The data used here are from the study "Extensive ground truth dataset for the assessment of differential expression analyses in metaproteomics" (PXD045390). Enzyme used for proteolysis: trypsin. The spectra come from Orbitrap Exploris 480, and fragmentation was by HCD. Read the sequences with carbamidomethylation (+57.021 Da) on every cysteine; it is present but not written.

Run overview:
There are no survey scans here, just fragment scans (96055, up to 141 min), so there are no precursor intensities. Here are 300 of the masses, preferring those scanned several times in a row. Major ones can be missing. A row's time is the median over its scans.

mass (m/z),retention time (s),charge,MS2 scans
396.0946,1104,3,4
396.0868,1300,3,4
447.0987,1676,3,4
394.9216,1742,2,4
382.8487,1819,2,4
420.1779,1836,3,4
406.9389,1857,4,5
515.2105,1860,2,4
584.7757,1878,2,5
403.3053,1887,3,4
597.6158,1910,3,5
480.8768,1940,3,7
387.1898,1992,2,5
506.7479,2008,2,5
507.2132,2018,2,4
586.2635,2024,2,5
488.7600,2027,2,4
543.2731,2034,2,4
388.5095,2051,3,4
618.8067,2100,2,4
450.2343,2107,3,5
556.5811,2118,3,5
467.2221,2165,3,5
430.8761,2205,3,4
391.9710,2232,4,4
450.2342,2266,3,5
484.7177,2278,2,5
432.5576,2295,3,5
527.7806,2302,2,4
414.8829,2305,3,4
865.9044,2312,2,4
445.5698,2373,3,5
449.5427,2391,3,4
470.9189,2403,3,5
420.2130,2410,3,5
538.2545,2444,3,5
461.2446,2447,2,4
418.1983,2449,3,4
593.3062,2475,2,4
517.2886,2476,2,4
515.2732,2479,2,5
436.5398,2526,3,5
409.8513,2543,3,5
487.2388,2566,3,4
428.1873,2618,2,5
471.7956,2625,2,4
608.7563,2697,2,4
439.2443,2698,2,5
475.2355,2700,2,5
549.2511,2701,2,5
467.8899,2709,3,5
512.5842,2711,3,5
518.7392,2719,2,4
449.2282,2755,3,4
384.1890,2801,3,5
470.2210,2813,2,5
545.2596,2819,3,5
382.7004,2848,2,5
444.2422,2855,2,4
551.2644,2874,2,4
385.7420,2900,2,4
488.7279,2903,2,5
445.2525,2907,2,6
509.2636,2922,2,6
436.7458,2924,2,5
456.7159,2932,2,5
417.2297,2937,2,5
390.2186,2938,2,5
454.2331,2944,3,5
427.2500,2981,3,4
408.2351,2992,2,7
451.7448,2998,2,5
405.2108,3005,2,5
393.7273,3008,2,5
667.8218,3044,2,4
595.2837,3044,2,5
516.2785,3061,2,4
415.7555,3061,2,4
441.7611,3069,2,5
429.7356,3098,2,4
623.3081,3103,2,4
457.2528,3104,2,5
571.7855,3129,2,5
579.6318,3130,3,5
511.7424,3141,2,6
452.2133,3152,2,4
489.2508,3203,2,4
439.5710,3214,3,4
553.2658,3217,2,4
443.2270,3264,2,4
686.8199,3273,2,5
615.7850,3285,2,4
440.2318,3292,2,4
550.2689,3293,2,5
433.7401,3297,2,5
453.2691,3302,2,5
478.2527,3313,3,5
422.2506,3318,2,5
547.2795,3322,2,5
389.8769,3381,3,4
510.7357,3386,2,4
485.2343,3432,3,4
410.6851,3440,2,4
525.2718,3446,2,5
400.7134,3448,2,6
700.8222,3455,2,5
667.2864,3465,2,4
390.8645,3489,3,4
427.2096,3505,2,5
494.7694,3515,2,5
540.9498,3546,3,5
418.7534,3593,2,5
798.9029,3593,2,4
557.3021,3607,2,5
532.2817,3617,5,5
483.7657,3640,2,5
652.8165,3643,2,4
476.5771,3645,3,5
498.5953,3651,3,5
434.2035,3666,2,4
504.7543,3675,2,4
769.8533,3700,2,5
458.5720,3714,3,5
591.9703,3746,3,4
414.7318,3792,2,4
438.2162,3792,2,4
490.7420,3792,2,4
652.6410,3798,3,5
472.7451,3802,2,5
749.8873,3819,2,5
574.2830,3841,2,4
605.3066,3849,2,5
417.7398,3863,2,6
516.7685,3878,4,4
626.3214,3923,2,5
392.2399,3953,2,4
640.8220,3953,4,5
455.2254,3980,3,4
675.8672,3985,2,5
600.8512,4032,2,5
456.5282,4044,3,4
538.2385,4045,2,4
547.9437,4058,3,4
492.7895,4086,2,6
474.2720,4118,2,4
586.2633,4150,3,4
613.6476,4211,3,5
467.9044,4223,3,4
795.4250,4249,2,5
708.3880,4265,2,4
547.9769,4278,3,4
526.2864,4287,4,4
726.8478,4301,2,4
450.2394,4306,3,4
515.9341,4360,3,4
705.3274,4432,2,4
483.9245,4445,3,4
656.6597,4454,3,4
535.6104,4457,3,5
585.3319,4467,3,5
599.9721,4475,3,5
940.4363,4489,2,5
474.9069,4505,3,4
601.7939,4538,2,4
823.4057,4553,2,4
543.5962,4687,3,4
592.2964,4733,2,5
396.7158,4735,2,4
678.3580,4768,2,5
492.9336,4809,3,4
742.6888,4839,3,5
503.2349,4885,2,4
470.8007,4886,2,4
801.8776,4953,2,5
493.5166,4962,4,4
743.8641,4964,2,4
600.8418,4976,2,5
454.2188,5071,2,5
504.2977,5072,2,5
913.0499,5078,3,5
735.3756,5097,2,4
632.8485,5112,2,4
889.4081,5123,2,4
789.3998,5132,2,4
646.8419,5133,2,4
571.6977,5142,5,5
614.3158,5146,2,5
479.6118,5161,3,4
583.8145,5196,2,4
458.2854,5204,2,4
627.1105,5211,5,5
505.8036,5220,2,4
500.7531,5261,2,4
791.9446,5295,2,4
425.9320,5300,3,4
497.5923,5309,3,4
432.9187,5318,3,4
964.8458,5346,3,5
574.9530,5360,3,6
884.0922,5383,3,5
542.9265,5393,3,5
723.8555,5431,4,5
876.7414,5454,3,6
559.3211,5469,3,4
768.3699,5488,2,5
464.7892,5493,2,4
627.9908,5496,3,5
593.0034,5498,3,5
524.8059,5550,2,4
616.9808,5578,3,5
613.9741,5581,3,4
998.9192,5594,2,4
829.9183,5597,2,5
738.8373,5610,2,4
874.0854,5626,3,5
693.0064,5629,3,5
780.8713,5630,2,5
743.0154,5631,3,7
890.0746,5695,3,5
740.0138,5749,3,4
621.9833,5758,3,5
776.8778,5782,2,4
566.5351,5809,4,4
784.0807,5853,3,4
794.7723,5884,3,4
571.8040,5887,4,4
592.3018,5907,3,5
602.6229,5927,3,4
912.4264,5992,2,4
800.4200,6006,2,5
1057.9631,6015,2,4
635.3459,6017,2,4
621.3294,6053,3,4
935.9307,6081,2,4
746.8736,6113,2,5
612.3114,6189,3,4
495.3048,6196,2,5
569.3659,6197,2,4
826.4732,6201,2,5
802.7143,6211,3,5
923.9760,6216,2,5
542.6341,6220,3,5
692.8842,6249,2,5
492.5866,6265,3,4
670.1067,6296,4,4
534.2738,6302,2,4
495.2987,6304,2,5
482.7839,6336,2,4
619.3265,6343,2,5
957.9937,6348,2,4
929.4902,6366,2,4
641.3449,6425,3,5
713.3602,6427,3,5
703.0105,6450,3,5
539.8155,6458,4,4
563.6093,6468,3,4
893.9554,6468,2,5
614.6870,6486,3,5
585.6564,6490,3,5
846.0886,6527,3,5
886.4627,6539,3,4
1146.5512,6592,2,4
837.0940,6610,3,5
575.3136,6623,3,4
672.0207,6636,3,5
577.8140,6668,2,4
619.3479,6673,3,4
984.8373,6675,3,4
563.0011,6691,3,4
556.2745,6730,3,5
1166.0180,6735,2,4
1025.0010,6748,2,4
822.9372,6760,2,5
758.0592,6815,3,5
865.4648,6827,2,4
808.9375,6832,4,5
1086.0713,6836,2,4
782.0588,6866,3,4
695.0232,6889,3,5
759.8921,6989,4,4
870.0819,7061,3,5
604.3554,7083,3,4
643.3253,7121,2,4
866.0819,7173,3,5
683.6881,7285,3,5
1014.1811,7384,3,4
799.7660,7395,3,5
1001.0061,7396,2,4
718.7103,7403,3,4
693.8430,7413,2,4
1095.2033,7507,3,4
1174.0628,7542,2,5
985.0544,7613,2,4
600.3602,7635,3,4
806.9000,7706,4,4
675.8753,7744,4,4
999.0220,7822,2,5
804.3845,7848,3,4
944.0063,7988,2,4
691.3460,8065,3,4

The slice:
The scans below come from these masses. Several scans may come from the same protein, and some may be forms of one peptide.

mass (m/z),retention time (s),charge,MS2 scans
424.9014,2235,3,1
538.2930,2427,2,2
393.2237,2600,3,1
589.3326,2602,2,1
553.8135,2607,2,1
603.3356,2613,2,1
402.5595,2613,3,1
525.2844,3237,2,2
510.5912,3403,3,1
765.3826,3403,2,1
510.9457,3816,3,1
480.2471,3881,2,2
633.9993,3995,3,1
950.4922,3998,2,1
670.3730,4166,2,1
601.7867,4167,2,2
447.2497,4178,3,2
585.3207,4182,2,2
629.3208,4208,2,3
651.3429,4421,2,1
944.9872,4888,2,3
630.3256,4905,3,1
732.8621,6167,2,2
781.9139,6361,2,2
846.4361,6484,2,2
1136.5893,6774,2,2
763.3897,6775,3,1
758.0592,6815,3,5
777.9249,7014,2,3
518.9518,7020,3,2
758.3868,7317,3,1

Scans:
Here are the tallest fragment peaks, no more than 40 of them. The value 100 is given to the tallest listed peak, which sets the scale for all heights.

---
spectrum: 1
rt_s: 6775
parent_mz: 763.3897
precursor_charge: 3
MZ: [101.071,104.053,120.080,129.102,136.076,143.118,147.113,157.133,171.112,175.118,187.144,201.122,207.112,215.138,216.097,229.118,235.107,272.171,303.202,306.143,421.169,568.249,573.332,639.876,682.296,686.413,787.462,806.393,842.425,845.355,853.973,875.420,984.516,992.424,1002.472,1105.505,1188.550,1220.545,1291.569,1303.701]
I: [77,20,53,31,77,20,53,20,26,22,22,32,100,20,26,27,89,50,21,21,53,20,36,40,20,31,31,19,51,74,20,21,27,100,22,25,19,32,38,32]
Possible sequences:
- NTQPVTGIAESM[+15.9949]QQTLAQAGVK (90%)
What each peak is: 147.113 (y1 +K); 303.202 (y3 +GV); 573.332 (y6 +AQA); 686.413 (y7 +L); 787.462 (y8 +T); 216.097 (b2 +NT); 129.102 (y1-H2O); 101.071 (imm Q); 104.053 (imm M)

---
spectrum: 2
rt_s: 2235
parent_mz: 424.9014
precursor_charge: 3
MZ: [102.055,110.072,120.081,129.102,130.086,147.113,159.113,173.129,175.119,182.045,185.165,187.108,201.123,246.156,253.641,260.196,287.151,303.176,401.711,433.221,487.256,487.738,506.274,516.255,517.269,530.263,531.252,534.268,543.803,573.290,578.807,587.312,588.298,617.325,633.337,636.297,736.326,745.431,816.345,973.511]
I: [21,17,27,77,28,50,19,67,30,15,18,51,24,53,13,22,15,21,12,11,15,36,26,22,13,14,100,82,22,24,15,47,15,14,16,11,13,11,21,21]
Possible sequences:
- VSLNNKNENLK (99%)
What each peak is: 147.113 (y1 +K); 260.196 (y2 +L); 617.325 (y5 +NEN); 745.431 (y6 +K); 973.511 (y8 +NN); 487.256 (y8²⁺); 543.803 (y9²⁺ +L); 587.312 (y10²⁺ +S); 187.108 (b2 +VS); 129.102 (y1-H2O); 130.086 (y1-NH3); 578.807 (y10-NH3²⁺); 159.113 (a2); 102.055 (imm E)

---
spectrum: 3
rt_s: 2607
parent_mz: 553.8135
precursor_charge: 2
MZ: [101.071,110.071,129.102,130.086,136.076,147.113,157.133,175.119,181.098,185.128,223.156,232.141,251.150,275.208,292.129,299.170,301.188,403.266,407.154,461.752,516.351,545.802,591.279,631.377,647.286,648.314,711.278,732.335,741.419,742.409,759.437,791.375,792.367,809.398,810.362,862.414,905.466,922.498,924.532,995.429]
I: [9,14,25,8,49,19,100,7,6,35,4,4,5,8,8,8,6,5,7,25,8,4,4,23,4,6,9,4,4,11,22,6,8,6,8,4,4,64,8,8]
Possible sequences:
- AIYQDIQKK (99%)
What each peak is: 147.113 (y1 +K); 275.208 (y2 +K); 403.266 (y3 +Q); 516.351 (y4 +I); 631.377 (y5 +D); 759.437 (y6 +Q); 922.498 (y7 +Y); 461.752 (y7²⁺); 185.128 (b2 +AI); 591.279 (b5 +YQD); 129.102 (y1-H2O); 130.086 (y1-NH3); 741.419 (y6-H2O); 742.409 (y6-NH3); 905.466 (y7-NH3); 157.133 (a2); 292.129 (int. YQ); 407.154 (int. YQD); 101.071 (imm Q); 136.076 (imm Y)

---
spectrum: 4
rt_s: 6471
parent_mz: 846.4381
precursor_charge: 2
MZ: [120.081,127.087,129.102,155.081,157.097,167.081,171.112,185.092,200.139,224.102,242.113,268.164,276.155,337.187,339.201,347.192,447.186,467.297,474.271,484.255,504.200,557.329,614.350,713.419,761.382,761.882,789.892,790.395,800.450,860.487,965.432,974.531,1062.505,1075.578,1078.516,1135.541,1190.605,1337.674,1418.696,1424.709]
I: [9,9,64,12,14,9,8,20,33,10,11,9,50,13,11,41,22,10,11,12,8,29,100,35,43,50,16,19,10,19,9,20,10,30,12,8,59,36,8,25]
Possible sequences:
- LGPSFDTNFVGPIAKE (99%)
What each peak is: 276.155 (y2 +KE); 347.192 (y3 +A); 557.329 (y5 +PI); 614.350 (y6 +G); 713.419 (y7 +V); 860.487 (y8 +F); 974.531 (y9 +N); 1075.578 (y10 +T); 1190.605 (y11 +D); 1337.674 (y12 +F); 1424.709 (y13 +S); 761.382 (y14²⁺ +P); 789.892 (y15²⁺ +G); 171.112 (b2 +LG); 268.164 (b3 +P); 1078.516 (b10); 1135.541 (b11 +G); 337.187 (b4-H2O); 484.255 (b5-H2O); 127.087 (int. GP-CO); 129.102 (int. VG-CO); 155.081 (int. GP); 157.097 (int. VG); 167.081 (int. PS-H2O); 185.092 (int. PS); 200.139 (int. AK); 224.102 (int. GPS-H2O); 242.113 (int. GPS); 339.201 (int. GPIA); 447.186 (int. PSFD); 120.081 (imm F); 761.882 (y14²⁺ iso1); 790.395 (y15²⁺ iso1)

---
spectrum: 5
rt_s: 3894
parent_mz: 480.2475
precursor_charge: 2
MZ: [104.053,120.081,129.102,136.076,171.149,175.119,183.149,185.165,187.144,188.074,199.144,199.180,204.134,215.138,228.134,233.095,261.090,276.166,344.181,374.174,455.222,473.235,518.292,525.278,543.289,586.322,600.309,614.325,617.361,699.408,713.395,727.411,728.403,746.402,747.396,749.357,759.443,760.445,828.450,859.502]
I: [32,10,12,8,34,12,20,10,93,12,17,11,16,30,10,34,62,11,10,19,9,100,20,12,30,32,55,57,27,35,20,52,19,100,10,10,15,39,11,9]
Possible sequences:
- MEIIPGDGK (99%)
What each peak is: 204.134 (y2 +GK); 473.235 (y5 +PGD); 586.322 (y6 +I); 699.408 (y7 +I); 828.450 (y8 +E); 261.090 (b2 +ME); 374.174 (b3 +I); 129.102 (y1-H2O); 455.222 (y5-H2O); 233.095 (a2); 104.053 (imm M)
Another precursor seems to contribute: TLEVLETR [z=2] - 175.119 (y1); 215.138 (b2); 276.166 (y2); 344.181 (b3); 518.292 (y4); 617.361 (y5); 746.402 (y6)

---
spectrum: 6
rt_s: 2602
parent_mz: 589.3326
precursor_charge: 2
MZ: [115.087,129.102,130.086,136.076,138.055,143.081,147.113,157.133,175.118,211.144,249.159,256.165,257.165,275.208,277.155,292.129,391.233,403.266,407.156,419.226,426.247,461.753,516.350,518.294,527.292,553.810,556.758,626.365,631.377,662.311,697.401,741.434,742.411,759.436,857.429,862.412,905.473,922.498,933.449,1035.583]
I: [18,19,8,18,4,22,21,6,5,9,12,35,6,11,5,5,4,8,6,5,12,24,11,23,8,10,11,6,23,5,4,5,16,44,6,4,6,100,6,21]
Relative to scan 3, the neutral mass is about 71.04 Da heavier. Shared peaks include that scan's y1, y2, y3, y4, y5, y6, y7 and y7²⁺. Shifted by that mass: that scan's b2 to 256.165 (b3 here), b5 to 662.311 (b6 here).
Possible sequences:
- AAIYQDIQKK (99%)
What each peak is: 147.113 (y1 +K); 275.208 (y2 +K); 403.266 (y3 +Q); 516.350 (y4 +I); 631.377 (y5 +D); 759.436 (y6 +Q); 922.498 (y7 +Y); 461.753 (y7²⁺); 1035.583 (y8 +I); 518.294 (y8²⁺); 553.810 (y9²⁺ +A); 143.081 (b2 +AA); 256.165 (b3 +I); 419.226 (b4 +Y); 662.311 (b6 +QD); 129.102 (y1-H2O); 130.086 (y1-NH3); 742.411 (y6-NH3); 905.473 (y7-NH3); 115.087 (a2); 391.233 (a4); 249.159 (int. IY-CO); 277.155 (int. IY); 292.129 (int. YQ); 407.156 (int. YQD); 136.076 (imm Y)
Another precursor seems to contribute: ATM[+15.9949]CAVTPPGR [z=2] - 175.118 (y1); 426.247 (y4); 527.292 (y5); 626.365 (y6); 697.401 (y7); 857.429 (y8)

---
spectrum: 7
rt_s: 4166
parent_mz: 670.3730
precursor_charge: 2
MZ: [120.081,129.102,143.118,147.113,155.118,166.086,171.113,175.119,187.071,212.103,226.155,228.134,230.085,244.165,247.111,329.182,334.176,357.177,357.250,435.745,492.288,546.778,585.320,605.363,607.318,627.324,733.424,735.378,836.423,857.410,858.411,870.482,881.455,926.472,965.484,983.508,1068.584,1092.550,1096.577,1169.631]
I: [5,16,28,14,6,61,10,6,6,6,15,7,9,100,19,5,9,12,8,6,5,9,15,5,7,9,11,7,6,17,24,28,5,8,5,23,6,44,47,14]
Possible sequences:
- GIGEIHQTFLPK (99%)
What each peak is: 147.113 (y1 +K); 244.165 (y2 +P); 357.250 (y3 +L); 605.363 (y5 +TF); 733.424 (y6 +Q); 870.482 (y7 +H); 435.745 (y7²⁺); 492.288 (y8²⁺ +I); 1169.631 (y10 +GE); 585.320 (y10²⁺); 171.113 (b2 +GI); 228.134 (b3 +G); 357.177 (b4 +E); 607.318 (b6 +IH); 735.378 (b7 +Q); 836.423 (b8 +T); 1096.577 (b10 +FL); 129.102 (y1-H2O); 226.155 (y2-H2O); 965.484 (b9-H2O); 143.118 (a2); 329.182 (a4); 1068.584 (a10); 187.071 (int. GE); 120.081 (imm F)

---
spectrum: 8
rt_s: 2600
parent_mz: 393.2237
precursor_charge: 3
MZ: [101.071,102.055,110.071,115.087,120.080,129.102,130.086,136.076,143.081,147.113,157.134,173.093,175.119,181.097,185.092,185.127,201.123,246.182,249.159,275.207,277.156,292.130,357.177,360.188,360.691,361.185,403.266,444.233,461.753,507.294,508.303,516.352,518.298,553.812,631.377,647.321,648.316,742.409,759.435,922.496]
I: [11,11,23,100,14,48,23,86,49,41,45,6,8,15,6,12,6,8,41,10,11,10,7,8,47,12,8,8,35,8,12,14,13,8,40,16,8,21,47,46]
The same neutral mass as scan 6, in a different charge state and at about the same time. The peaks in common include scan 6's y3, y4, y5, y6, y7, y7²⁺, y8²⁺ and y9²⁺.
Possible sequences:
- AAIYQDIQKK (99%)
What each peak is: 147.113 (y1 +K); 275.207 (y2 +K); 403.266 (y3 +Q); 516.352 (y4 +I); 631.377 (y5 +D); 759.435 (y6 +Q); 922.496 (y7 +Y); 461.753 (y7²⁺); 518.298 (y8²⁺ +I); 553.812 (y9²⁺ +A); 143.081 (b2 +AA); 129.102 (y1-H2O); 130.086 (y1-NH3); 742.409 (y6-NH3); 115.087 (a2); 157.134 (int. AI-CO); 185.127 (int. AI); 249.159 (int. IY-CO); 277.156 (int. IY); 292.130 (int. YQ); 357.177 (int. QDI); 101.071 (imm Q); 136.076 (imm Y)

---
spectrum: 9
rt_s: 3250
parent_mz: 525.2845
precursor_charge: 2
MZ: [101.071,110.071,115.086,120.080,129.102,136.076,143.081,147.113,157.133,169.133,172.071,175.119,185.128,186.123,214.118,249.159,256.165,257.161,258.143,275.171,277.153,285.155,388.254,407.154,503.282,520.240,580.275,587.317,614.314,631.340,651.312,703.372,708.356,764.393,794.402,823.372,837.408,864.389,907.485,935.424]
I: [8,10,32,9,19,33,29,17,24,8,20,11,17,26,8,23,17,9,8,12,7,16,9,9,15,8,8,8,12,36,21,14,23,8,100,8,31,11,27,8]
Relative to scan 8, this peptide measures about 128.09 Da lighter. Recurring here: that scan's b2 and y1. Moved by the same mass: scan 8's y3 to 275.171 (y2 here), y4 to 388.254 (y3 here), y5 to 503.282 (y4 here), y6 to 631.340 (y5 here), y7 to 794.402 (y6 here).
Possible sequences:
- AAIYQDIQK (99%)
What each peak is: 147.113 (y1 +K); 275.171 (y2 +Q); 388.254 (y3 +I); 503.282 (y4 +D); 631.340 (y5 +Q); 794.402 (y6 +Y); 907.485 (y7 +I); 143.081 (b2 +AA); 256.165 (b3 +I); 129.102 (y1-H2O); 257.161 (y2-H2O); 258.143 (y2-NH3); 614.314 (y5-NH3); 115.086 (a2); 157.133 (int. AI-CO); 185.128 (int. AI); 249.159 (int. IY-CO); 277.153 (int. IY); 407.154 (int. YQD); 520.240 (int. IYQD); 101.071 (imm Q); 136.076 (imm Y)

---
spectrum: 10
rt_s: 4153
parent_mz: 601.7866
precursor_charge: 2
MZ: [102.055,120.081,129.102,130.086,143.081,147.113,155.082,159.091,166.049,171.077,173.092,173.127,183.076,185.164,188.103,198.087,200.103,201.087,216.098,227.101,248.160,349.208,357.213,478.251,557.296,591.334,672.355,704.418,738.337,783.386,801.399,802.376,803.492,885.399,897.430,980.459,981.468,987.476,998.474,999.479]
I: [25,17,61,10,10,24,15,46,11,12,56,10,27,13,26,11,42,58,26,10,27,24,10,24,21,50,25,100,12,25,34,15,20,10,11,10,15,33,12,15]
Possible sequences:
- NTWEAPELDK (90%)
What each peak is: 147.113 (y1 +K); 672.355 (y6); 801.399 (y7 +E); 987.476 (y8 +W); 216.098 (b2 +NT); 129.102 (y1-H2O); 130.086 (y1-NH3); 357.213 (y3-H2O); 783.386 (y7-H2O); 198.087 (b2-H2O); 188.103 (a2); 102.055 (imm E); 159.091 (imm W)
Another precursor seems to contribute: AEIKDPENTVILETTK [z=3] - 201.087 (b2); 248.160 (y2); 349.208 (y3); 478.251 (y4); 557.296 (b5); 591.334 (y5); 704.418 (y6); 803.492 (y7); 897.430 (b8); 998.474 (b9)

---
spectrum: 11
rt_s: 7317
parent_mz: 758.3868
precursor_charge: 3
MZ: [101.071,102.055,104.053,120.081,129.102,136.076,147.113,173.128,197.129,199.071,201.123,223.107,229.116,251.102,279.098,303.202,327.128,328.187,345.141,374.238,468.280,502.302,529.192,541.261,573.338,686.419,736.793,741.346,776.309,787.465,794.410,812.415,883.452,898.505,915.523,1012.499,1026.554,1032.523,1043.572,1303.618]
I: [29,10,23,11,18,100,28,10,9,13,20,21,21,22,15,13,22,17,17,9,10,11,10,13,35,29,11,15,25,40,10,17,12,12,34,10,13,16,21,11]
Compared with scan 1, this peptide measures about 15.01 Da lighter. The peaks in common include scan 1's y1, y3, y6, y7 and y8.
Possible sequences:
- N[+0.9840]TQPVTGIAESMQQTLAQAGVK (98%)
What each peak is: 147.113 (y1 +K); 303.202 (y3 +GV); 374.238 (y4 +A); 502.302 (y5 +Q); 573.338 (y6 +A); 686.419 (y7 +L); 787.465 (y8 +T); 915.523 (y9 +Q); 1043.572 (y10 +Q); 345.141 (b3 +N[+0.9840]TQ); 541.261 (b5 +PV); 812.415 (b8 +TGI); 883.452 (b9 +A); 1012.499 (b10 +E); 129.102 (y1-H2O); 898.505 (y9-NH3); 1026.554 (y10-NH3); 199.071 (b2-H2O); 327.128 (b3-H2O); 794.410 (b8-H2O); 173.128 (int. VT-CO); 197.129 (int. PV); 201.123 (int. VT); 468.280 (int. PVTGI); 101.071 (imm Q); 102.055 (imm E); 104.053 (imm M)

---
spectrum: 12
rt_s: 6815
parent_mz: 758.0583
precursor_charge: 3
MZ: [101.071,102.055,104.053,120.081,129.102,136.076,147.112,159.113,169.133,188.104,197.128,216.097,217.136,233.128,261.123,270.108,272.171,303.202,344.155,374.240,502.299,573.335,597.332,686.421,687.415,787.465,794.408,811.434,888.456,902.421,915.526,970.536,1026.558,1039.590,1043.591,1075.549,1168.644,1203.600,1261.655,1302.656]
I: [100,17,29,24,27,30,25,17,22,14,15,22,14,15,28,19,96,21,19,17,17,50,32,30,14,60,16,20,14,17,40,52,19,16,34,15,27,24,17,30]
Relative to scan 11, this peptide measures about 0.99 Da lighter. The peaks in common include scan 11's y3, y4, y5, y6, y7, y8, y9 and y10. Shifted by that mass: scan 11's b3 to 344.155, b8 to 811.434.
Possible sequences:
- NTQPVTGIAESMQQTLAQAGVK (99%)
What each peak is: 147.112 (y1 +K); 303.202 (y3 +GV); 374.240 (y4 +A); 502.299 (y5 +Q); 573.335 (y6 +A); 686.421 (y7 +L); 787.465 (y8 +T); 915.526 (y9 +Q); 1043.591 (y10 +Q); 1261.655 (y12 +SM); 216.097 (b2 +NT); 344.155 (b3 +Q); 811.434 (b8); 129.102 (y1-H2O); 1026.558 (y10-NH3); 794.408 (b8-NH3); 188.104 (a2); 169.133 (int. PV-CO); 197.128 (int. PV); 101.071 (imm Q); 102.055 (imm E); 104.053 (imm M)

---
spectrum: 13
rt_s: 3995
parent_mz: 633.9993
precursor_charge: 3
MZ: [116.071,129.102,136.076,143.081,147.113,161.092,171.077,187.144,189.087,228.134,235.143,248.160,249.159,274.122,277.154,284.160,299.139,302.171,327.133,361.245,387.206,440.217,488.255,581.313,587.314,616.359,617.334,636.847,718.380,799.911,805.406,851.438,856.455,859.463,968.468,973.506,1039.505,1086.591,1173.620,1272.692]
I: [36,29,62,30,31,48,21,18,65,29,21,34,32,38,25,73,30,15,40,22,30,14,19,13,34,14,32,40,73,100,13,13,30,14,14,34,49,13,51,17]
Compared with scan 2, this peptide measures about 627.29 Da heavier. Shared peaks include that scan's y1, y8 and y10²⁺.
Possible sequences:
- STIYYVSLNNKNENLK (99%)
What each peak is: 147.113 (y1 +K); 859.463 (y7); 973.506 (y8 +N); 1086.591 (y9 +L); 1173.620 (y10 +S); 587.314 (y10²⁺); 1272.692 (y11 +V); 636.847 (y11²⁺); 718.380 (y12²⁺ +Y); 799.911 (y13²⁺ +Y); 856.455 (y14²⁺ +I); 189.087 (b2 +ST); 302.171 (b3 +I); 129.102 (y1-H2O); 171.077 (b2-H2O); 284.160 (b3-H2O); 161.092 (a2); 228.134 (int. LN); 249.159 (int. IY-CO); 277.154 (int. IY); 299.139 (int. YY-CO); 327.133 (int. YY); 440.217 (int. IYY); 136.076 (imm Y)

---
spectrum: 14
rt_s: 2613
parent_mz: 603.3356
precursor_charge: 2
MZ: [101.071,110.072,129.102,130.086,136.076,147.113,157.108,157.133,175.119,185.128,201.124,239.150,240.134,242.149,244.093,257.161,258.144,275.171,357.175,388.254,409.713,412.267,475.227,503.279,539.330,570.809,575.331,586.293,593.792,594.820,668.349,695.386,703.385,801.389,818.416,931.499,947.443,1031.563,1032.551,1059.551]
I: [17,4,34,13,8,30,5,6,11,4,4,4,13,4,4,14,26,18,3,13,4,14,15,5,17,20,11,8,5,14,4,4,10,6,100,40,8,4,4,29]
Relative to scan 9, this peptide measures about 156.10 Da heavier. Shared peaks include scan 9's y1, y2, y3 and y4. Moved by the same mass: scan 9's b3 to 412.267 (b4 here).
Possible sequences:
- RAAIYQDIQK (99%)
What each peak is: 147.113 (y1 +K); 275.171 (y2 +Q); 388.254 (y3 +I); 503.279 (y4 +D); 412.267 (b4); 575.331 (b5 +Y); 703.385 (b6 +Q); 818.416 (b7 +D); 409.713 (b7²⁺); 931.499 (b8 +I); 1059.551 (b9 +Q); 129.102 (y1-H2O); 130.086 (y1-NH3); 257.161 (y2-H2O); 258.144 (y2-NH3); 1031.563 (y9-H2O); 1032.551 (y9-NH3); 801.389 (b7-NH3); 594.820 (p-NH3²⁺); 157.133 (int. AI-CO); 185.128 (int. AI); 242.149 (int. IQ); 244.093 (int. QD); 357.175 (int. QDI); 101.071 (imm Q); 136.076 (imm Y)

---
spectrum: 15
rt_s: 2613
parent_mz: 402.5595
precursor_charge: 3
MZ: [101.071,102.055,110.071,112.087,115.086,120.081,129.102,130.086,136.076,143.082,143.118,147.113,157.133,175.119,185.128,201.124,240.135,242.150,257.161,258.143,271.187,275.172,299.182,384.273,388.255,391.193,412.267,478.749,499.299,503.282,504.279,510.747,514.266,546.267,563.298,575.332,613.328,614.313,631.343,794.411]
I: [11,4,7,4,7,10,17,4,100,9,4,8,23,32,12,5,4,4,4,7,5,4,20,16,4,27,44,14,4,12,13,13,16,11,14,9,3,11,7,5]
Same neutral mass as scan 14, at another charge and at about the same time. Shared peaks include that scan's b4, b5, y1, y2, y3 and y4.
Possible sequences:
- RAAIYQDIQK (99%)
What each peak is: 147.113 (y1 +K); 275.172 (y2 +Q); 388.255 (y3 +I); 503.282 (y4 +D); 631.343 (y5 +Q); 794.411 (y6 +Y); 299.182 (b3 +RAA); 412.267 (b4 +I); 575.332 (b5 +Y); 129.102 (y1-H2O); 130.086 (y1-NH3); 257.161 (y2-H2O); 258.143 (y2-NH3); 613.328 (y5-H2O); 614.313 (y5-NH3); 271.187 (a3); 384.273 (a4); 115.086 (int. AA-CO); 143.082 (int. AA); 157.133 (int. AI-CO); 185.128 (int. AI); 242.150 (int. IQ); 101.071 (imm Q); 112.087 (imm R-NH3); 136.076 (imm Y)

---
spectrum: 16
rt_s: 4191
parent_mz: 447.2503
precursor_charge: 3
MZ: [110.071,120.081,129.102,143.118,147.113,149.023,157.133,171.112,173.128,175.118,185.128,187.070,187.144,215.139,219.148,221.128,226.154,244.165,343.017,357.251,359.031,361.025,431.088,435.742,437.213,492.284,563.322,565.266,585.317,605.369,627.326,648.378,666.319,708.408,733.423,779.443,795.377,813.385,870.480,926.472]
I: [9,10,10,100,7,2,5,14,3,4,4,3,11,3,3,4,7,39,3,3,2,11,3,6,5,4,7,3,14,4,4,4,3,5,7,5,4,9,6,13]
Same neutral mass as scan 7, at another charge and at about the same time. Shared peaks include scan 7's y2, y3, y5, y6, y7, y7²⁺, y8²⁺ and y10²⁺.
Possible sequences:
- GIGEIHQTFLPK (99%)
What each peak is: 147.113 (y1 +K); 244.165 (y2 +P); 357.251 (y3 +L); 605.369 (y5 +TF); 733.423 (y6 +Q); 870.480 (y7 +H); 435.742 (y7²⁺); 492.284 (y8²⁺ +I); 585.317 (y10²⁺ +GE); 171.112 (b2 +GI); 129.102 (y1-H2O); 226.154 (y2-H2O); 143.118 (a2); 187.070 (int. GE); 437.213 (int. GEIH); 110.071 (imm H); 120.081 (imm F)

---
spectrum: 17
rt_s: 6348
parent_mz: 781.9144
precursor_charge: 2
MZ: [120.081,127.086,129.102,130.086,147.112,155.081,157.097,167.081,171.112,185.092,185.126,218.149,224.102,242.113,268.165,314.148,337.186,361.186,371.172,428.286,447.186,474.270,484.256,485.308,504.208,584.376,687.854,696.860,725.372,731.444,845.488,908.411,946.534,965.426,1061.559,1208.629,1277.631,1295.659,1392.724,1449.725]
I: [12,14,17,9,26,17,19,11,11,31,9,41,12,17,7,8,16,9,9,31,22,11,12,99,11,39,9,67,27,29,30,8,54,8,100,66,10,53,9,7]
Relative to scan 4, this peptide measures about 129.05 Da lighter. Shared peaks include scan 4's b2 and b3. Shifted by that mass: scan 4's y2 to 147.112 (y1 here), y3 to 218.149 (y2 here), y5 to 428.286 (y4 here), y6 to 485.308 (y5 here), y7 to 584.376 (y6 here).
Possible sequences:
- LGPSFDTNFVGPIAK (99%)
What each peak is: 147.112 (y1 +K); 218.149 (y2 +A); 428.286 (y4 +PI); 485.308 (y5 +G); 584.376 (y6 +V); 731.444 (y7 +F); 845.488 (y8 +N); 946.534 (y9 +T); 1061.559 (y10 +D); 1208.629 (y11 +F); 1295.659 (y12 +S); 1392.724 (y13 +P); 696.860 (y13²⁺); 1449.725 (y14 +G); 725.372 (y14²⁺); 171.112 (b2 +LG); 268.165 (b3 +P); 129.102 (y1-H2O); 130.086 (y1-NH3); 687.854 (y13-H2O²⁺); 337.186 (b4-H2O); 484.256 (b5-H2O); 127.086 (int. GP-CO); 155.081 (int. GP); 157.097 (int. VG); 167.081 (int. PS-H2O); 185.092 (int. PS); 224.102 (int. GPS-H2O); 242.113 (int. GPS); 361.186 (int. NFV); 447.186 (int. PSFD); 120.081 (imm F)

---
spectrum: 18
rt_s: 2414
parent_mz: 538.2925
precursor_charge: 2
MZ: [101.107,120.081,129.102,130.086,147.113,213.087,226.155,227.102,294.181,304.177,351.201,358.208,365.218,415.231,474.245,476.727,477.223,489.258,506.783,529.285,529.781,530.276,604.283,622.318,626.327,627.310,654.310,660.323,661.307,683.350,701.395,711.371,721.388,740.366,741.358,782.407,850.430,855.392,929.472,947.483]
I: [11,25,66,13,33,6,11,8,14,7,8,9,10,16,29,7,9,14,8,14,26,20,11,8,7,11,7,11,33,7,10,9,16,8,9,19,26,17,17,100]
Possible sequences:
- KPEVQEAFK (99%)
What each peak is: 147.113 (y1 +K); 294.181 (y2 +F); 365.218 (y3 +A); 622.318 (y5 +QE); 721.388 (y6 +V); 850.430 (y7 +E); 947.483 (y8 +P); 474.245 (y8²⁺); 226.155 (b2 +KP); 711.371 (b6); 782.407 (b7 +A); 929.472 (b8 +F); 129.102 (y1-H2O); 130.086 (y1-NH3); 101.107 (a1); 529.285 (p-H2O²⁺); 529.781 (p-NH3²⁺); 227.102 (int. PE); 654.310 (int. PEVQEA); 120.081 (imm F)

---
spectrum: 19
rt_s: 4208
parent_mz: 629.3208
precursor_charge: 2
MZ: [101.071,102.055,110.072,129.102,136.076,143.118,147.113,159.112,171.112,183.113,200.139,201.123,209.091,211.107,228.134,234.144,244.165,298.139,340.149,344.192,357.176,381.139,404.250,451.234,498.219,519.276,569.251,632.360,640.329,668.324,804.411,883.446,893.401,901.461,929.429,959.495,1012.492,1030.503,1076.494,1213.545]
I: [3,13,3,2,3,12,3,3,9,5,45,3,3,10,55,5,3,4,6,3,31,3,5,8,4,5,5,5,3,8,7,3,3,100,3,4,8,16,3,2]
Possible sequences:
- NLEPGDLDAVSK (50%)
- NLEPGDIDAVSK (50%)
The I/L forms fit the peaks equally well.
What each peak is, taking the likeliest candidate: 147.113 (y1 +K); 234.144 (y2 +S); 404.250 (y4 +AV); 519.276 (y5 +D); 632.360 (y6 +L); 804.411 (y8 +GD); 901.461 (y9 +P); 451.234 (y9²⁺); 1030.503 (y10 +E); 228.134 (b2 +NL); 357.176 (b3 +E); 129.102 (y1-H2O); 883.446 (y9-H2O); 1012.492 (y10-H2O); 211.107 (b2-NH3); 340.149 (b3-NH3); 200.139 (a2); 143.118 (int. AV-CO); 171.112 (int. AV); 498.219 (int. PGDLD); 569.251 (int. PGDLDA); 102.055 (imm E)

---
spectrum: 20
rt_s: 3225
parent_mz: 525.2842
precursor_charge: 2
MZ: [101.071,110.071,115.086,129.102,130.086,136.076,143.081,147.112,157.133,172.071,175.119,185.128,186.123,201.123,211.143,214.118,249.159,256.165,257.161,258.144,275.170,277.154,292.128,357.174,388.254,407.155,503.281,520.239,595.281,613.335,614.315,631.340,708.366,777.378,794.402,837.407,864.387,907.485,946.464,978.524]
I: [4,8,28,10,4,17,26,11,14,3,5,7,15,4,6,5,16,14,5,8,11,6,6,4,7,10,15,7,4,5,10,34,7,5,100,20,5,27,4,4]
Same precursor as scan 9 and at about the same time. Shared peaks include that scan's b3, y1, y2, y3, y4, y5, y6 and y7.
Possible sequences:
- AAIYQDIQK (99%)
What each peak is: 147.112 (y1 +K); 275.170 (y2 +Q); 388.254 (y3 +I); 503.281 (y4 +D); 631.340 (y5 +Q); 794.402 (y6 +Y); 907.485 (y7 +I); 978.524 (y8 +A); 143.081 (b2 +AA); 256.165 (b3 +I); 129.102 (y1-H2O); 130.086 (y1-NH3); 257.161 (y2-H2O); 258.144 (y2-NH3); 614.315 (y5-NH3); 777.378 (y6-NH3); 115.086 (a2); 157.133 (int. AI-CO); 185.128 (int. AI); 249.159 (int. IY-CO); 277.154 (int. IY); 292.128 (int. YQ); 357.174 (int. QDI); 407.155 (int. YQD); 520.239 (int. IYQD); 101.071 (imm Q); 136.076 (imm Y)

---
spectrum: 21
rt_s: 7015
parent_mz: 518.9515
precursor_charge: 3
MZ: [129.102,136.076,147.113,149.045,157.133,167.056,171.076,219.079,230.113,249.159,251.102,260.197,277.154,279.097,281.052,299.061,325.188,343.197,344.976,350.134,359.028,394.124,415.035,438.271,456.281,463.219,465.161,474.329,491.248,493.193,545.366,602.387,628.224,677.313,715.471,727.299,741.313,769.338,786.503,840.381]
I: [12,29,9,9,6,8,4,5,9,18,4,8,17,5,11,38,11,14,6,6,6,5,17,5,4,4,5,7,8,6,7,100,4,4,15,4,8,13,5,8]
Possible sequences:
- YLVDYDAIGATLIK (99%)
What each peak is: 147.113 (y1 +K); 260.197 (y2 +I); 474.329 (y4 +TL); 545.366 (y5 +A); 602.387 (y6 +G); 715.471 (y7 +I); 786.503 (y8 +A); 277.154 (b2 +YL); 491.248 (b4 +VD); 769.338 (b6 +YD); 840.381 (b7 +A); 129.102 (y1-H2O); 249.159 (a2); 230.113 (int. GAT); 251.102 (int. DY-CO); 279.097 (int. DY); 343.197 (int. IGAT); 350.134 (int. YDA); 394.124 (int. DYD); 463.219 (int. YDAI); 465.161 (int. DYDA); 493.193 (int. VDYD); 136.076 (imm Y)

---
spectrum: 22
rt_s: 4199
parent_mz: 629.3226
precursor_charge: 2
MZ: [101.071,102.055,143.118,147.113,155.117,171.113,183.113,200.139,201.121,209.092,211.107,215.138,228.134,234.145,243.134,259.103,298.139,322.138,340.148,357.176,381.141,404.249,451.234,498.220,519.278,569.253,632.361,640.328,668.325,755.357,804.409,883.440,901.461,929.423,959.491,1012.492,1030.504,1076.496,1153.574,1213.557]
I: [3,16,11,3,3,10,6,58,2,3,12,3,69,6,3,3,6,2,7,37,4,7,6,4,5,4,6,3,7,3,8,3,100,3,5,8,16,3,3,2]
Possible sequences:
- NLEPGDLDAVSK (50%)
- NLEPGDIDAVSK (50%)
The I/L forms fit the peaks equally well.
What each peak is, taking the likeliest candidate: 147.113 (y1 +K); 234.145 (y2 +S); 404.249 (y4 +AV); 519.278 (y5 +D); 632.361 (y6 +L); 804.409 (y8 +GD); 901.461 (y9 +P); 451.234 (y9²⁺); 1030.504 (y10 +E); 228.134 (b2 +NL); 357.176 (b3 +E); 1012.492 (y10-H2O); 211.107 (b2-NH3); 340.148 (b3-NH3); 200.139 (a2); 143.118 (int. AV-CO); 171.113 (int. AV); 215.138 (int. LE-CO); 243.134 (int. LE); 498.220 (int. PGDLD); 569.253 (int. PGDLDA); 102.055 (imm E)

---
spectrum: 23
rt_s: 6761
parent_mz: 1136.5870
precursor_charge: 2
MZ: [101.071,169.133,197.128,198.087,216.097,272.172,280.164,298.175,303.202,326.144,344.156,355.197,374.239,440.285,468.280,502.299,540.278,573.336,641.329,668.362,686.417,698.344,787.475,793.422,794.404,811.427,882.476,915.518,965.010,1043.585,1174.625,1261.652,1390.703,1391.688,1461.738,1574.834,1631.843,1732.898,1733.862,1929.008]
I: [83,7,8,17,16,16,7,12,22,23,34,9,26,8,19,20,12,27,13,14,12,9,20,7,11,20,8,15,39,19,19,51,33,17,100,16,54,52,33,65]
The same neutral mass as scan 12, in a different charge state. Recurring here: scan 12's y4, y5, y6, y7, y8, y9, y10 and y12.
Possible sequences:
- NTQPVTGIAESMQQTLAQAGVK (99%)
What each peak is: 303.202 (y3 +GVK); 374.239 (y4 +A); 502.299 (y5 +Q); 573.336 (y6 +A); 686.417 (y7 +L); 787.475 (y8 +T); 915.518 (y9 +Q); 1043.585 (y10 +Q); 1174.625 (y11 +M); 1261.652 (y12 +S); 1390.703 (y13 +E); 1461.738 (y14 +A); 1574.834 (y15 +I); 1631.843 (y16 +G); 1732.898 (y17 +T); 1929.008 (y19 +PV); 965.010 (y19²⁺); 216.097 (b2 +NT); 344.156 (b3 +Q); 540.278 (b5 +PV); 641.329 (b6 +T); 698.344 (b7 +G); 811.427 (b8 +I); 882.476 (b9 +A); 198.087 (b2-H2O); 326.144 (b3-H2O); 793.422 (b8-H2O); 794.404 (b8-NH3); 169.133 (int. PV-CO); 197.128 (int. PV); 280.164 (int. PVT-H2O); 298.175 (int. PVT); 355.197 (int. PVTG); 468.280 (int. PVTGI); 101.071 (imm Q)

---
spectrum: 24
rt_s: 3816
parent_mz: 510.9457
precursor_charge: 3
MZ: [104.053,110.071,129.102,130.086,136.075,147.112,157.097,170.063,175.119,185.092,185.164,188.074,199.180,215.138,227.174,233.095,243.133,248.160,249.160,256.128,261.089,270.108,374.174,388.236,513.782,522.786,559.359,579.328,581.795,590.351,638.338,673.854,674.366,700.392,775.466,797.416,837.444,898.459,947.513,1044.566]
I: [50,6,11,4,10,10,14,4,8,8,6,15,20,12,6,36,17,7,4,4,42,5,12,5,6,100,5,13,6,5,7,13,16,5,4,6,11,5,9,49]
Against scan 5, this peptide measures about 571.33 Da heavier. Shared peaks include that scan's b2 and b3. Moved by the same mass: that scan's y2 to 775.466 (y7 here), y5 to 1044.566 (y10 here).
Possible sequences:
- MEIIPGDGKQTLTK (99%)
What each peak is: 147.112 (y1 +K); 248.160 (y2 +T); 590.351 (y5 +QTL); 775.466 (y7 +GK); 388.236 (y7²⁺); 947.513 (y9 +GD); 1044.566 (y10 +P); 522.786 (y10²⁺); 579.328 (y11²⁺ +I); 700.392 (y13²⁺ +EI); 261.089 (b2 +ME); 374.174 (b3 +I); 129.102 (y1-H2O); 130.086 (y1-NH3); 513.782 (y10-H2O²⁺); 233.095 (a2); 199.180 (int. II-CO); 215.138 (int. TL); 227.174 (int. II); 243.133 (int. EI); 270.108 (int. PGD); 104.053 (imm M)

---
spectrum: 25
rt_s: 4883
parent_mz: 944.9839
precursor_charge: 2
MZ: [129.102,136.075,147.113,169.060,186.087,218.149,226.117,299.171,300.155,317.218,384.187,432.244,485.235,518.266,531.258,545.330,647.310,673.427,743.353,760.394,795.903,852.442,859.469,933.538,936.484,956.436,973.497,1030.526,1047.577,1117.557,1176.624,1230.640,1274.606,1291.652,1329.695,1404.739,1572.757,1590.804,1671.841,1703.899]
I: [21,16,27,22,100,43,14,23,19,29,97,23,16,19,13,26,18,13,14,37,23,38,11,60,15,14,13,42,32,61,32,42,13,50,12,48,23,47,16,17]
Possible sequences:
- GQLGELDENPYKLDVAK (99%)
What each peak is: 147.113 (y1 +K); 218.149 (y2 +A); 317.218 (y3 +V); 432.244 (y4 +D); 545.330 (y5 +L); 673.427 (y6 +K); 933.538 (y8 +PY); 1047.577 (y9 +N); 1176.624 (y10 +E); 1291.652 (y11 +D); 1404.739 (y12 +L); 1590.804 (y14 +GE); 795.903 (y14²⁺); 1703.899 (y15 +L); 852.442 (y15²⁺); 186.087 (b2 +GQ); 299.171 (b3 +L); 485.235 (b5 +GE); 956.436 (b9); 1572.757 (b14); 129.102 (y1-H2O); 169.060 (b2-NH3); 300.155 (int. LGE); 136.075 (imm Y)
Another precursor seems to contribute: LGTPDQQKQEGASYVISGNVLEGQTGR [z=3] - 518.266 (y5); 647.310 (y6); 760.394 (y7); 1030.526 (y10); 1117.557 (y11); 1230.640 (y12)

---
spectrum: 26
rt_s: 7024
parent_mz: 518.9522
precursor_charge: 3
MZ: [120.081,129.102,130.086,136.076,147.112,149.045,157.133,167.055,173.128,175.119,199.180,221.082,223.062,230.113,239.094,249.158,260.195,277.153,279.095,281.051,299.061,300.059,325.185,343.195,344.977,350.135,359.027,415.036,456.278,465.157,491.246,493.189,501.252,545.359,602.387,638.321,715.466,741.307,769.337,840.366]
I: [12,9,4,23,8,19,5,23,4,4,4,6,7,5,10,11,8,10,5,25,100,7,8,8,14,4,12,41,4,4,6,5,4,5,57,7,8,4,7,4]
The same precursor as scan 21 and at about the same time. Recurring here: that scan's b4, b6, b7, y1, y2, y5, y6 and y7.
Possible sequences:
- YLVDYDAIGATLIK (99%)
What each peak is: 147.112 (y1 +K); 260.195 (y2 +I); 545.359 (y5 +ATL); 602.387 (y6 +G); 715.466 (y7 +I); 277.153 (b2 +YL); 491.246 (b4 +VD); 769.337 (b6 +YD); 840.366 (b7 +A); 129.102 (y1-H2O); 130.086 (y1-NH3); 249.158 (a2); 230.113 (int. GAT); 343.195 (int. IGAT); 350.135 (int. YDA); 465.157 (int. DYDA); 493.189 (int. VDYD); 136.076 (imm Y)

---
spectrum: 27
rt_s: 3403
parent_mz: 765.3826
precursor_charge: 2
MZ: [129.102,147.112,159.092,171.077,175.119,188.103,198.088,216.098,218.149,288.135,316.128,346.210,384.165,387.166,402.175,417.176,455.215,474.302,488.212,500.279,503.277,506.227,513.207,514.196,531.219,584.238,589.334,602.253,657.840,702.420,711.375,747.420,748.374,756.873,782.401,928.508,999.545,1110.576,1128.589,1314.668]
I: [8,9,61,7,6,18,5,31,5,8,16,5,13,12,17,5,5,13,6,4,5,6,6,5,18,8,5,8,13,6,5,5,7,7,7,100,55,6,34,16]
Relative to scan 10, this peptide measures about 327.19 Da heavier. Shared peaks include that scan's b2 and y1. Moved by the same mass: scan 10's y6 to 999.545 (y9 here), y7 to 1128.589 (y10 here), y8 to 1314.668 (y11 here).
Possible sequences:
- NTWEAPELDKQAK (99%)
What each peak is: 147.112 (y1 +K); 218.149 (y2 +A); 346.210 (y3 +Q); 474.302 (y4 +K); 589.334 (y5 +D); 702.420 (y6 +L); 928.508 (y8 +PE); 999.545 (y9 +A); 500.279 (y9²⁺); 1128.589 (y10 +E); 1314.668 (y11 +W); 657.840 (y11²⁺); 216.098 (b2 +NT); 402.175 (b3 +W); 531.219 (b4 +E); 602.253 (b5 +A); 129.102 (y1-H2O); 1110.576 (y10-H2O); 198.088 (b2-H2O); 384.165 (b3-H2O); 513.207 (b4-H2O); 514.196 (b4-NH3); 188.103 (a2); 756.873 (p-NH3²⁺); 288.135 (int. TW); 316.128 (int. WE); 387.166 (int. WEA); 417.176 (int. TWE); 455.215 (int. PELD); 488.212 (int. TWEA); 159.092 (imm W)

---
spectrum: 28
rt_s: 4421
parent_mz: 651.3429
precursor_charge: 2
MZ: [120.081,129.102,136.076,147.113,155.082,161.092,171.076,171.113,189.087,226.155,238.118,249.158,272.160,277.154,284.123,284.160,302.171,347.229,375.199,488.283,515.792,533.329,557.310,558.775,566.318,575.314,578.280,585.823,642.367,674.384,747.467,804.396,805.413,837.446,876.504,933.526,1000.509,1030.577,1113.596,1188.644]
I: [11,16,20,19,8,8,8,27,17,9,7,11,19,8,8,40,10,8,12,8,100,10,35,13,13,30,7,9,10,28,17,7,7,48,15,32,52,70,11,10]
Relative to scan 13, the neutral mass is about 598.30 Da lighter. Shared peaks include that scan's b2, b3 and y1. Shifted by that mass: scan 13's y8 to 375.199 (y3 here), y9 to 488.283 (y4 here), y10 to 575.314 (y5 here), y11 to 674.384 (y6 here).
Possible sequences:
- STIYYVSLNNK (99%)
What each peak is: 147.113 (y1 +K); 375.199 (y3 +NN); 488.283 (y4 +L); 575.314 (y5 +S); 674.384 (y6 +V); 837.446 (y7 +Y); 1000.509 (y8 +Y); 1113.596 (y9 +I); 189.087 (b2 +ST); 302.171 (b3 +I); 129.102 (y1-H2O); 171.076 (b2-H2O); 284.160 (b3-H2O); 161.092 (a2); 249.158 (int. IY-CO); 277.154 (int. IY); 136.076 (imm Y)
Another precursor seems to contribute: IGTPGETLSVTVK [z=2] - 171.113 (b2); 272.160 (b3); 347.229 (y3); 533.329 (y5); 747.467 (y7); 876.504 (y8); 933.526 (y9); 1030.577 (y10); 1188.644 (y12)

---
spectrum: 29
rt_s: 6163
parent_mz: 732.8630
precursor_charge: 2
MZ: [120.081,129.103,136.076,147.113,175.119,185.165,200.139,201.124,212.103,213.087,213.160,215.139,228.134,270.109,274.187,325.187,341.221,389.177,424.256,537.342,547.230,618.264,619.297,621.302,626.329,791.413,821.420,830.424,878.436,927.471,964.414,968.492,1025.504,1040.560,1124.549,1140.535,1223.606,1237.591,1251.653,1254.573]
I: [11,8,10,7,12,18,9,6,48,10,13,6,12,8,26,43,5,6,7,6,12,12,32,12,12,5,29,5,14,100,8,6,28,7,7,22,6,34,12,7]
Possible sequences:
- AGVPDGFSITMDVR (99%)
What each peak is: 175.119 (y1 +R); 274.187 (y2 +V); 621.302 (y5 +TMD); 821.420 (y7 +SI); 968.492 (y8 +F); 1025.504 (y9 +G); 1140.535 (y10 +D); 1237.591 (y11 +P); 619.297 (y11²⁺); 228.134 (b3 +AGV); 325.187 (b4 +P); 200.139 (a3); 201.124 (int. SI); 213.087 (int. PD); 215.139 (int. IT); 270.109 (int. PDG); 120.081 (imm F)
Another precursor seems to contribute: VLPNLPVIAPCDR [z=2] - 213.160 (b2); 424.256 (b4); 537.342 (b5); 547.230 (y4); 618.264 (y5); 830.424 (y7); 927.471 (y8); 1040.560 (y9); 1251.653 (y11)

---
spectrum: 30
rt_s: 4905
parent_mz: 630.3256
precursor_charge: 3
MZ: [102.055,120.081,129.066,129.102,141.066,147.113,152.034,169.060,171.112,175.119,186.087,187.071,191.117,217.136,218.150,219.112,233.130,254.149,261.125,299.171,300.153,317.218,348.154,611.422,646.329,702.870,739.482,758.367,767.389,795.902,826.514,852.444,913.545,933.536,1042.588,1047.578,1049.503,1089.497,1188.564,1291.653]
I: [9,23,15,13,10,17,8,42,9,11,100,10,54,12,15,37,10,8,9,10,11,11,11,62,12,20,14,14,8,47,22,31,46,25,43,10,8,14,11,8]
The same neutral mass as scan 25, in a different charge state and at about the same time. The peaks in common include scan 25's y1, y2, y3, y8, y9, y11, y14²⁺ and y15²⁺.
Possible sequences:
- GQLGELDENPYKLDVAK (99%)
What each peak is: 147.113 (y1 +K); 218.150 (y2 +A); 317.218 (y3 +V); 933.536 (y8); 1047.578 (y9 +N); 1291.653 (y11 +DE); 646.329 (y11²⁺); 702.870 (y12²⁺ +L); 767.389 (y13²⁺ +E); 795.902 (y14²⁺ +G); 852.444 (y15²⁺ +L); 186.087 (b2 +GQ); 299.171 (b3 +L); 129.102 (y1-H2O); 169.060 (b2-NH3); 171.112 (int. LG); 187.071 (int. GE); 300.153 (int. LGE); 102.055 (imm E)
Another precursor seems to contribute: AFESSQPILLR [z=2] - 175.119 (y1); 219.112 (b2); 348.154 (b3); 611.422 (y5); 739.482 (y6); 826.514 (y7); 913.545 (y8); 1042.588 (y9)

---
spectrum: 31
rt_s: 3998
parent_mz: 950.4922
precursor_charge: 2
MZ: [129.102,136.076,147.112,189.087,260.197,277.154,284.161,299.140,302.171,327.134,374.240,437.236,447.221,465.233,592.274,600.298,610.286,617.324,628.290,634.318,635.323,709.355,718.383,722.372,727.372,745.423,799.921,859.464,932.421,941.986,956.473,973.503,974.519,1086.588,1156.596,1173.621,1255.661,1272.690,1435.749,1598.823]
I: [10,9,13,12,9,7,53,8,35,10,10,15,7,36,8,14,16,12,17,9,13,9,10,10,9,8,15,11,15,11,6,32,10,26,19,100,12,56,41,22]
Same neutral mass as scan 13, in a different charge state and at about the same time. The peaks in common include that scan's y1, y7, y8, y9, y10, y11, y12²⁺ and y13²⁺.
Possible sequences:
- STIYYVSLNNKNENLK (99%)
What each peak is: 147.112 (y1 +K); 260.197 (y2 +L); 374.240 (y3 +N); 617.324 (y5 +NE); 745.423 (y6 +K); 859.464 (y7 +N); 973.503 (y8 +N); 1086.588 (y9 +L); 1173.621 (y10 +S); 1272.690 (y11 +V); 1435.749 (y12 +Y); 718.383 (y12²⁺); 1598.823 (y13 +Y); 799.921 (y13²⁺); 189.087 (b2 +ST); 302.171 (b3 +I); 465.233 (b4 +Y); 628.290 (b5 +Y); 727.372 (b6 +V); 129.102 (y1-H2O); 600.298 (y5-NH3); 956.473 (y8-NH3); 1156.596 (y10-NH3); 1255.661 (y11-NH3); 284.161 (b3-H2O); 447.221 (b4-H2O); 610.286 (b5-H2O); 709.355 (b6-H2O); 437.236 (a4); 941.986 (p-NH3²⁺); 277.154 (int. IY); 299.140 (int. YY-CO); 327.134 (int. YY); 136.076 (imm Y)

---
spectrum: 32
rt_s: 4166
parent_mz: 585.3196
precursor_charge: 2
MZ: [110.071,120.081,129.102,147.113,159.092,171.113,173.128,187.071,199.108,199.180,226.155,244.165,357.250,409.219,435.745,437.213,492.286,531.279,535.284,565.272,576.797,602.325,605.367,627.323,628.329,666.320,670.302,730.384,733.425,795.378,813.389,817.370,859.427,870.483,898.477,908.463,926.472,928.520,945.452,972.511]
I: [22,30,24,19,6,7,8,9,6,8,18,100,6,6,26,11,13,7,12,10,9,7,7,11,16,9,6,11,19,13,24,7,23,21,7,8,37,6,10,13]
Relative to scan 16, this peptide measures about 170.10 Da lighter. Shared peaks include that scan's y1, y2, y3, y5, y6, y7, y7²⁺ and y8²⁺.
Possible sequences:
- GEIHQTFLPK (99%)
What each peak is: 147.113 (y1 +K); 244.165 (y2 +P); 357.250 (y3 +L); 605.367 (y5 +TF); 733.425 (y6 +Q); 870.483 (y7 +H); 435.745 (y7²⁺); 492.286 (y8²⁺ +I); 187.071 (b2 +GE); 437.213 (b4 +IH); 565.272 (b5 +Q); 666.320 (b6 +T); 813.389 (b7 +F); 926.472 (b8 +L); 129.102 (y1-H2O); 226.155 (y2-H2O); 795.378 (b7-H2O); 908.463 (b8-H2O); 409.219 (a4); 898.477 (a8); 110.071 (imm H); 120.081 (imm F)

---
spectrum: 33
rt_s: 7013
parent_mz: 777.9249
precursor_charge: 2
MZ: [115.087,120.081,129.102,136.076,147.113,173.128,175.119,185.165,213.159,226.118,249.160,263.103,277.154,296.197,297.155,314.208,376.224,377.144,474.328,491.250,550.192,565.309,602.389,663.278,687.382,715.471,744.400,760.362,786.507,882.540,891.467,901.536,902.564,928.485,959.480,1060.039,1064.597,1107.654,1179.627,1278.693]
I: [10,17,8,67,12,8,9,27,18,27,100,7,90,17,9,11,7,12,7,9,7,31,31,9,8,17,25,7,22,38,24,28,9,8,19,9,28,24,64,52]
Same neutral mass as scan 26, at another charge and at about the same time. Recurring here: scan 26's b2, b4, y1, y6 and y7.
Possible sequences:
- YLVDYDAIGATLIK (99%)
What each peak is: 147.113 (y1 +K); 474.328 (y4 +TLI); 602.389 (y6 +GA); 715.471 (y7 +I); 786.507 (y8 +A); 901.536 (y9 +D); 1064.597 (y10 +Y); 1179.627 (y11 +D); 1278.693 (y12 +V); 277.154 (b2 +YL); 376.224 (b3 +V); 491.250 (b4 +D); 129.102 (y1-H2O); 687.382 (y13-H2O²⁺); 249.160 (a2); 185.165 (int. LV-CO); 213.159 (int. LV); 136.076 (imm Y)

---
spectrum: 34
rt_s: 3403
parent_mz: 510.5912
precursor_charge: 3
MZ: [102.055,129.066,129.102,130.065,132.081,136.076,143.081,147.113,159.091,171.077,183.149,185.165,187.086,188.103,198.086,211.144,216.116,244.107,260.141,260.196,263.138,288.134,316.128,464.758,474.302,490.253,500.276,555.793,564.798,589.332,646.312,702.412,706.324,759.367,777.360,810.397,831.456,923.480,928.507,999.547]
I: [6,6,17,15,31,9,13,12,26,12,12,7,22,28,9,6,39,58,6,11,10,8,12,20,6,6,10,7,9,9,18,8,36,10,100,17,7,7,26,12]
Same neutral mass as scan 27, in a different charge state and at about the same time. Shared peaks include that scan's y1, y4, y5, y6, y8, y9 and y9²⁺.
Possible sequences:
- NTWEAPELDKQAK (99%)
What each peak is: 147.113 (y1 +K); 474.302 (y4 +KQA); 589.332 (y5 +D); 702.412 (y6 +L); 831.456 (y7 +E); 928.507 (y8 +P); 464.758 (y8²⁺); 999.547 (y9 +A); 500.276 (y9²⁺); 564.798 (y10²⁺ +E); 129.102 (y1-H2O); 555.793 (y10-H2O²⁺); 198.086 (b2-H2O); 188.103 (a2); 102.055 (imm E); 159.091 (imm W)

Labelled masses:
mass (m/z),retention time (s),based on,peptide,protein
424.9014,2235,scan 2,VSLNNKNENLK,Solute-binding component of ABC transporter (Q1MAA5)
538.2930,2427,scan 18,KPEVQEAFK,Solute-binding component of ABC transporter (Q1MAA5)
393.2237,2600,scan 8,AAIYQDIQKK,Solute-binding component of ABC transporter (Q1MAA5)
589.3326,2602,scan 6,AAIYQDIQKK,Solute-binding component of ABC transporter (Q1MAA5)
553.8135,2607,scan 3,AIYQDIQKK,Solute-binding component of ABC transporter (Q1MAA5)
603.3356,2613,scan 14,RAAIYQDIQK,Solute-binding component of ABC transporter (Q1MAA5)
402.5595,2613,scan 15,RAAIYQDIQK,Solute-binding component of ABC transporter (Q1MAA5)
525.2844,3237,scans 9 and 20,AAIYQDIQK,Solute-binding component of ABC transporter (Q1MAA5)
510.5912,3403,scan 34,NTWEAPELDKQAK,Solute-binding component of ABC transporter (Q1MAA5)
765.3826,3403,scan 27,NTWEAPELDKQAK,Solute-binding component of ABC transporter (Q1MAA5)
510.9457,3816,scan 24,MEIIPGDGKQTLTK,Solute-binding component of ABC transporter (Q1MAA5)
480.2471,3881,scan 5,MEIIPGDGK,Solute-binding component of ABC transporter (Q1MAA5)
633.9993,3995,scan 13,STIYYVSLNNKNENLK,Solute-binding component of ABC transporter (Q1MAA5)
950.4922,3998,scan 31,STIYYVSLNNKNENLK,Solute-binding component of ABC transporter (Q1MAA5)
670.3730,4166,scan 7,GIGEIHQTFLPK,Solute-binding component of ABC transporter (Q1MAA5)
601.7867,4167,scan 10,NTWEAPELDK,Solute-binding component of ABC transporter (Q1MAA5)
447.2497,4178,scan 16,GIGEIHQTFLPK,Solute-binding component of ABC transporter (Q1MAA5)
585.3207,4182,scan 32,GEIHQTFLPK,Solute-binding component of ABC transporter (Q1MAA5)
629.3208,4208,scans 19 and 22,NLEPGDLDAVSK (I or L uncertain),Solute-binding component of ABC transporter (Q1MAA5)
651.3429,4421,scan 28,STIYYVSLNNK,Solute-binding component of ABC transporter (Q1MAA5)
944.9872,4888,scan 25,GQLGELDENPYKLDVAK,Solute-binding component of ABC transporter (Q1MAA5)
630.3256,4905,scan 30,GQLGELDENPYKLDVAK,Solute-binding component of ABC transporter (Q1MAA5)
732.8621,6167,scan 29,AGVPDGFSITMDVR,Solute-binding component of ABC transporter (Q1MAA5)
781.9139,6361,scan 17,LGPSFDTNFVGPIAK,Solute-binding component of ABC transporter (Q1MAA5)
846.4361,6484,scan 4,LGPSFDTNFVGPIAKE,Solute-binding component of ABC transporter (Q1MAA5)
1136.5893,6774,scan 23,NTQPVTGIAESMQQTLAQAGVK,Solute-binding component of ABC transporter (Q1MAA5)
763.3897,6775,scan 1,NTQPVTGIAESM[+15.9949]QQTLAQAGVK,Solute-binding component of ABC transporter (Q1MAA5)
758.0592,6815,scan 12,NTQPVTGIAESMQQTLAQAGVK,Solute-binding component of ABC transporter (Q1MAA5)
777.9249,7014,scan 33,YLVDYDAIGATLIK,Solute-binding component of ABC transporter (Q1MAA5)
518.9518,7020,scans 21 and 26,YLVDYDAIGATLIK,Solute-binding component of ABC transporter (Q1MAA5)
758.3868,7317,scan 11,N[+0.9840]TQPVTGIAESMQQTLAQAGVK,Solute-binding component of ABC transporter (Q1MAA5)

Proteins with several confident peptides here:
- Scans 1, 2, 3, 4, 5, 6, 7, 8, 9, 10, 11, 12, 13, 14, 15, 16, 17, 18, 19, 20, 21, 22, 23, 24, 25, 26, 27, 28, 29, 30, 31, 32, 33 and 34: 21 peptides of Solute-binding component of ABC transporter (RL4651, Q1MAA5, Rhizobium johnstonii). These scans cover residues 276-287, 299-366, 374-423, 469-481, 492-502 and 530-545 of its 545 residues.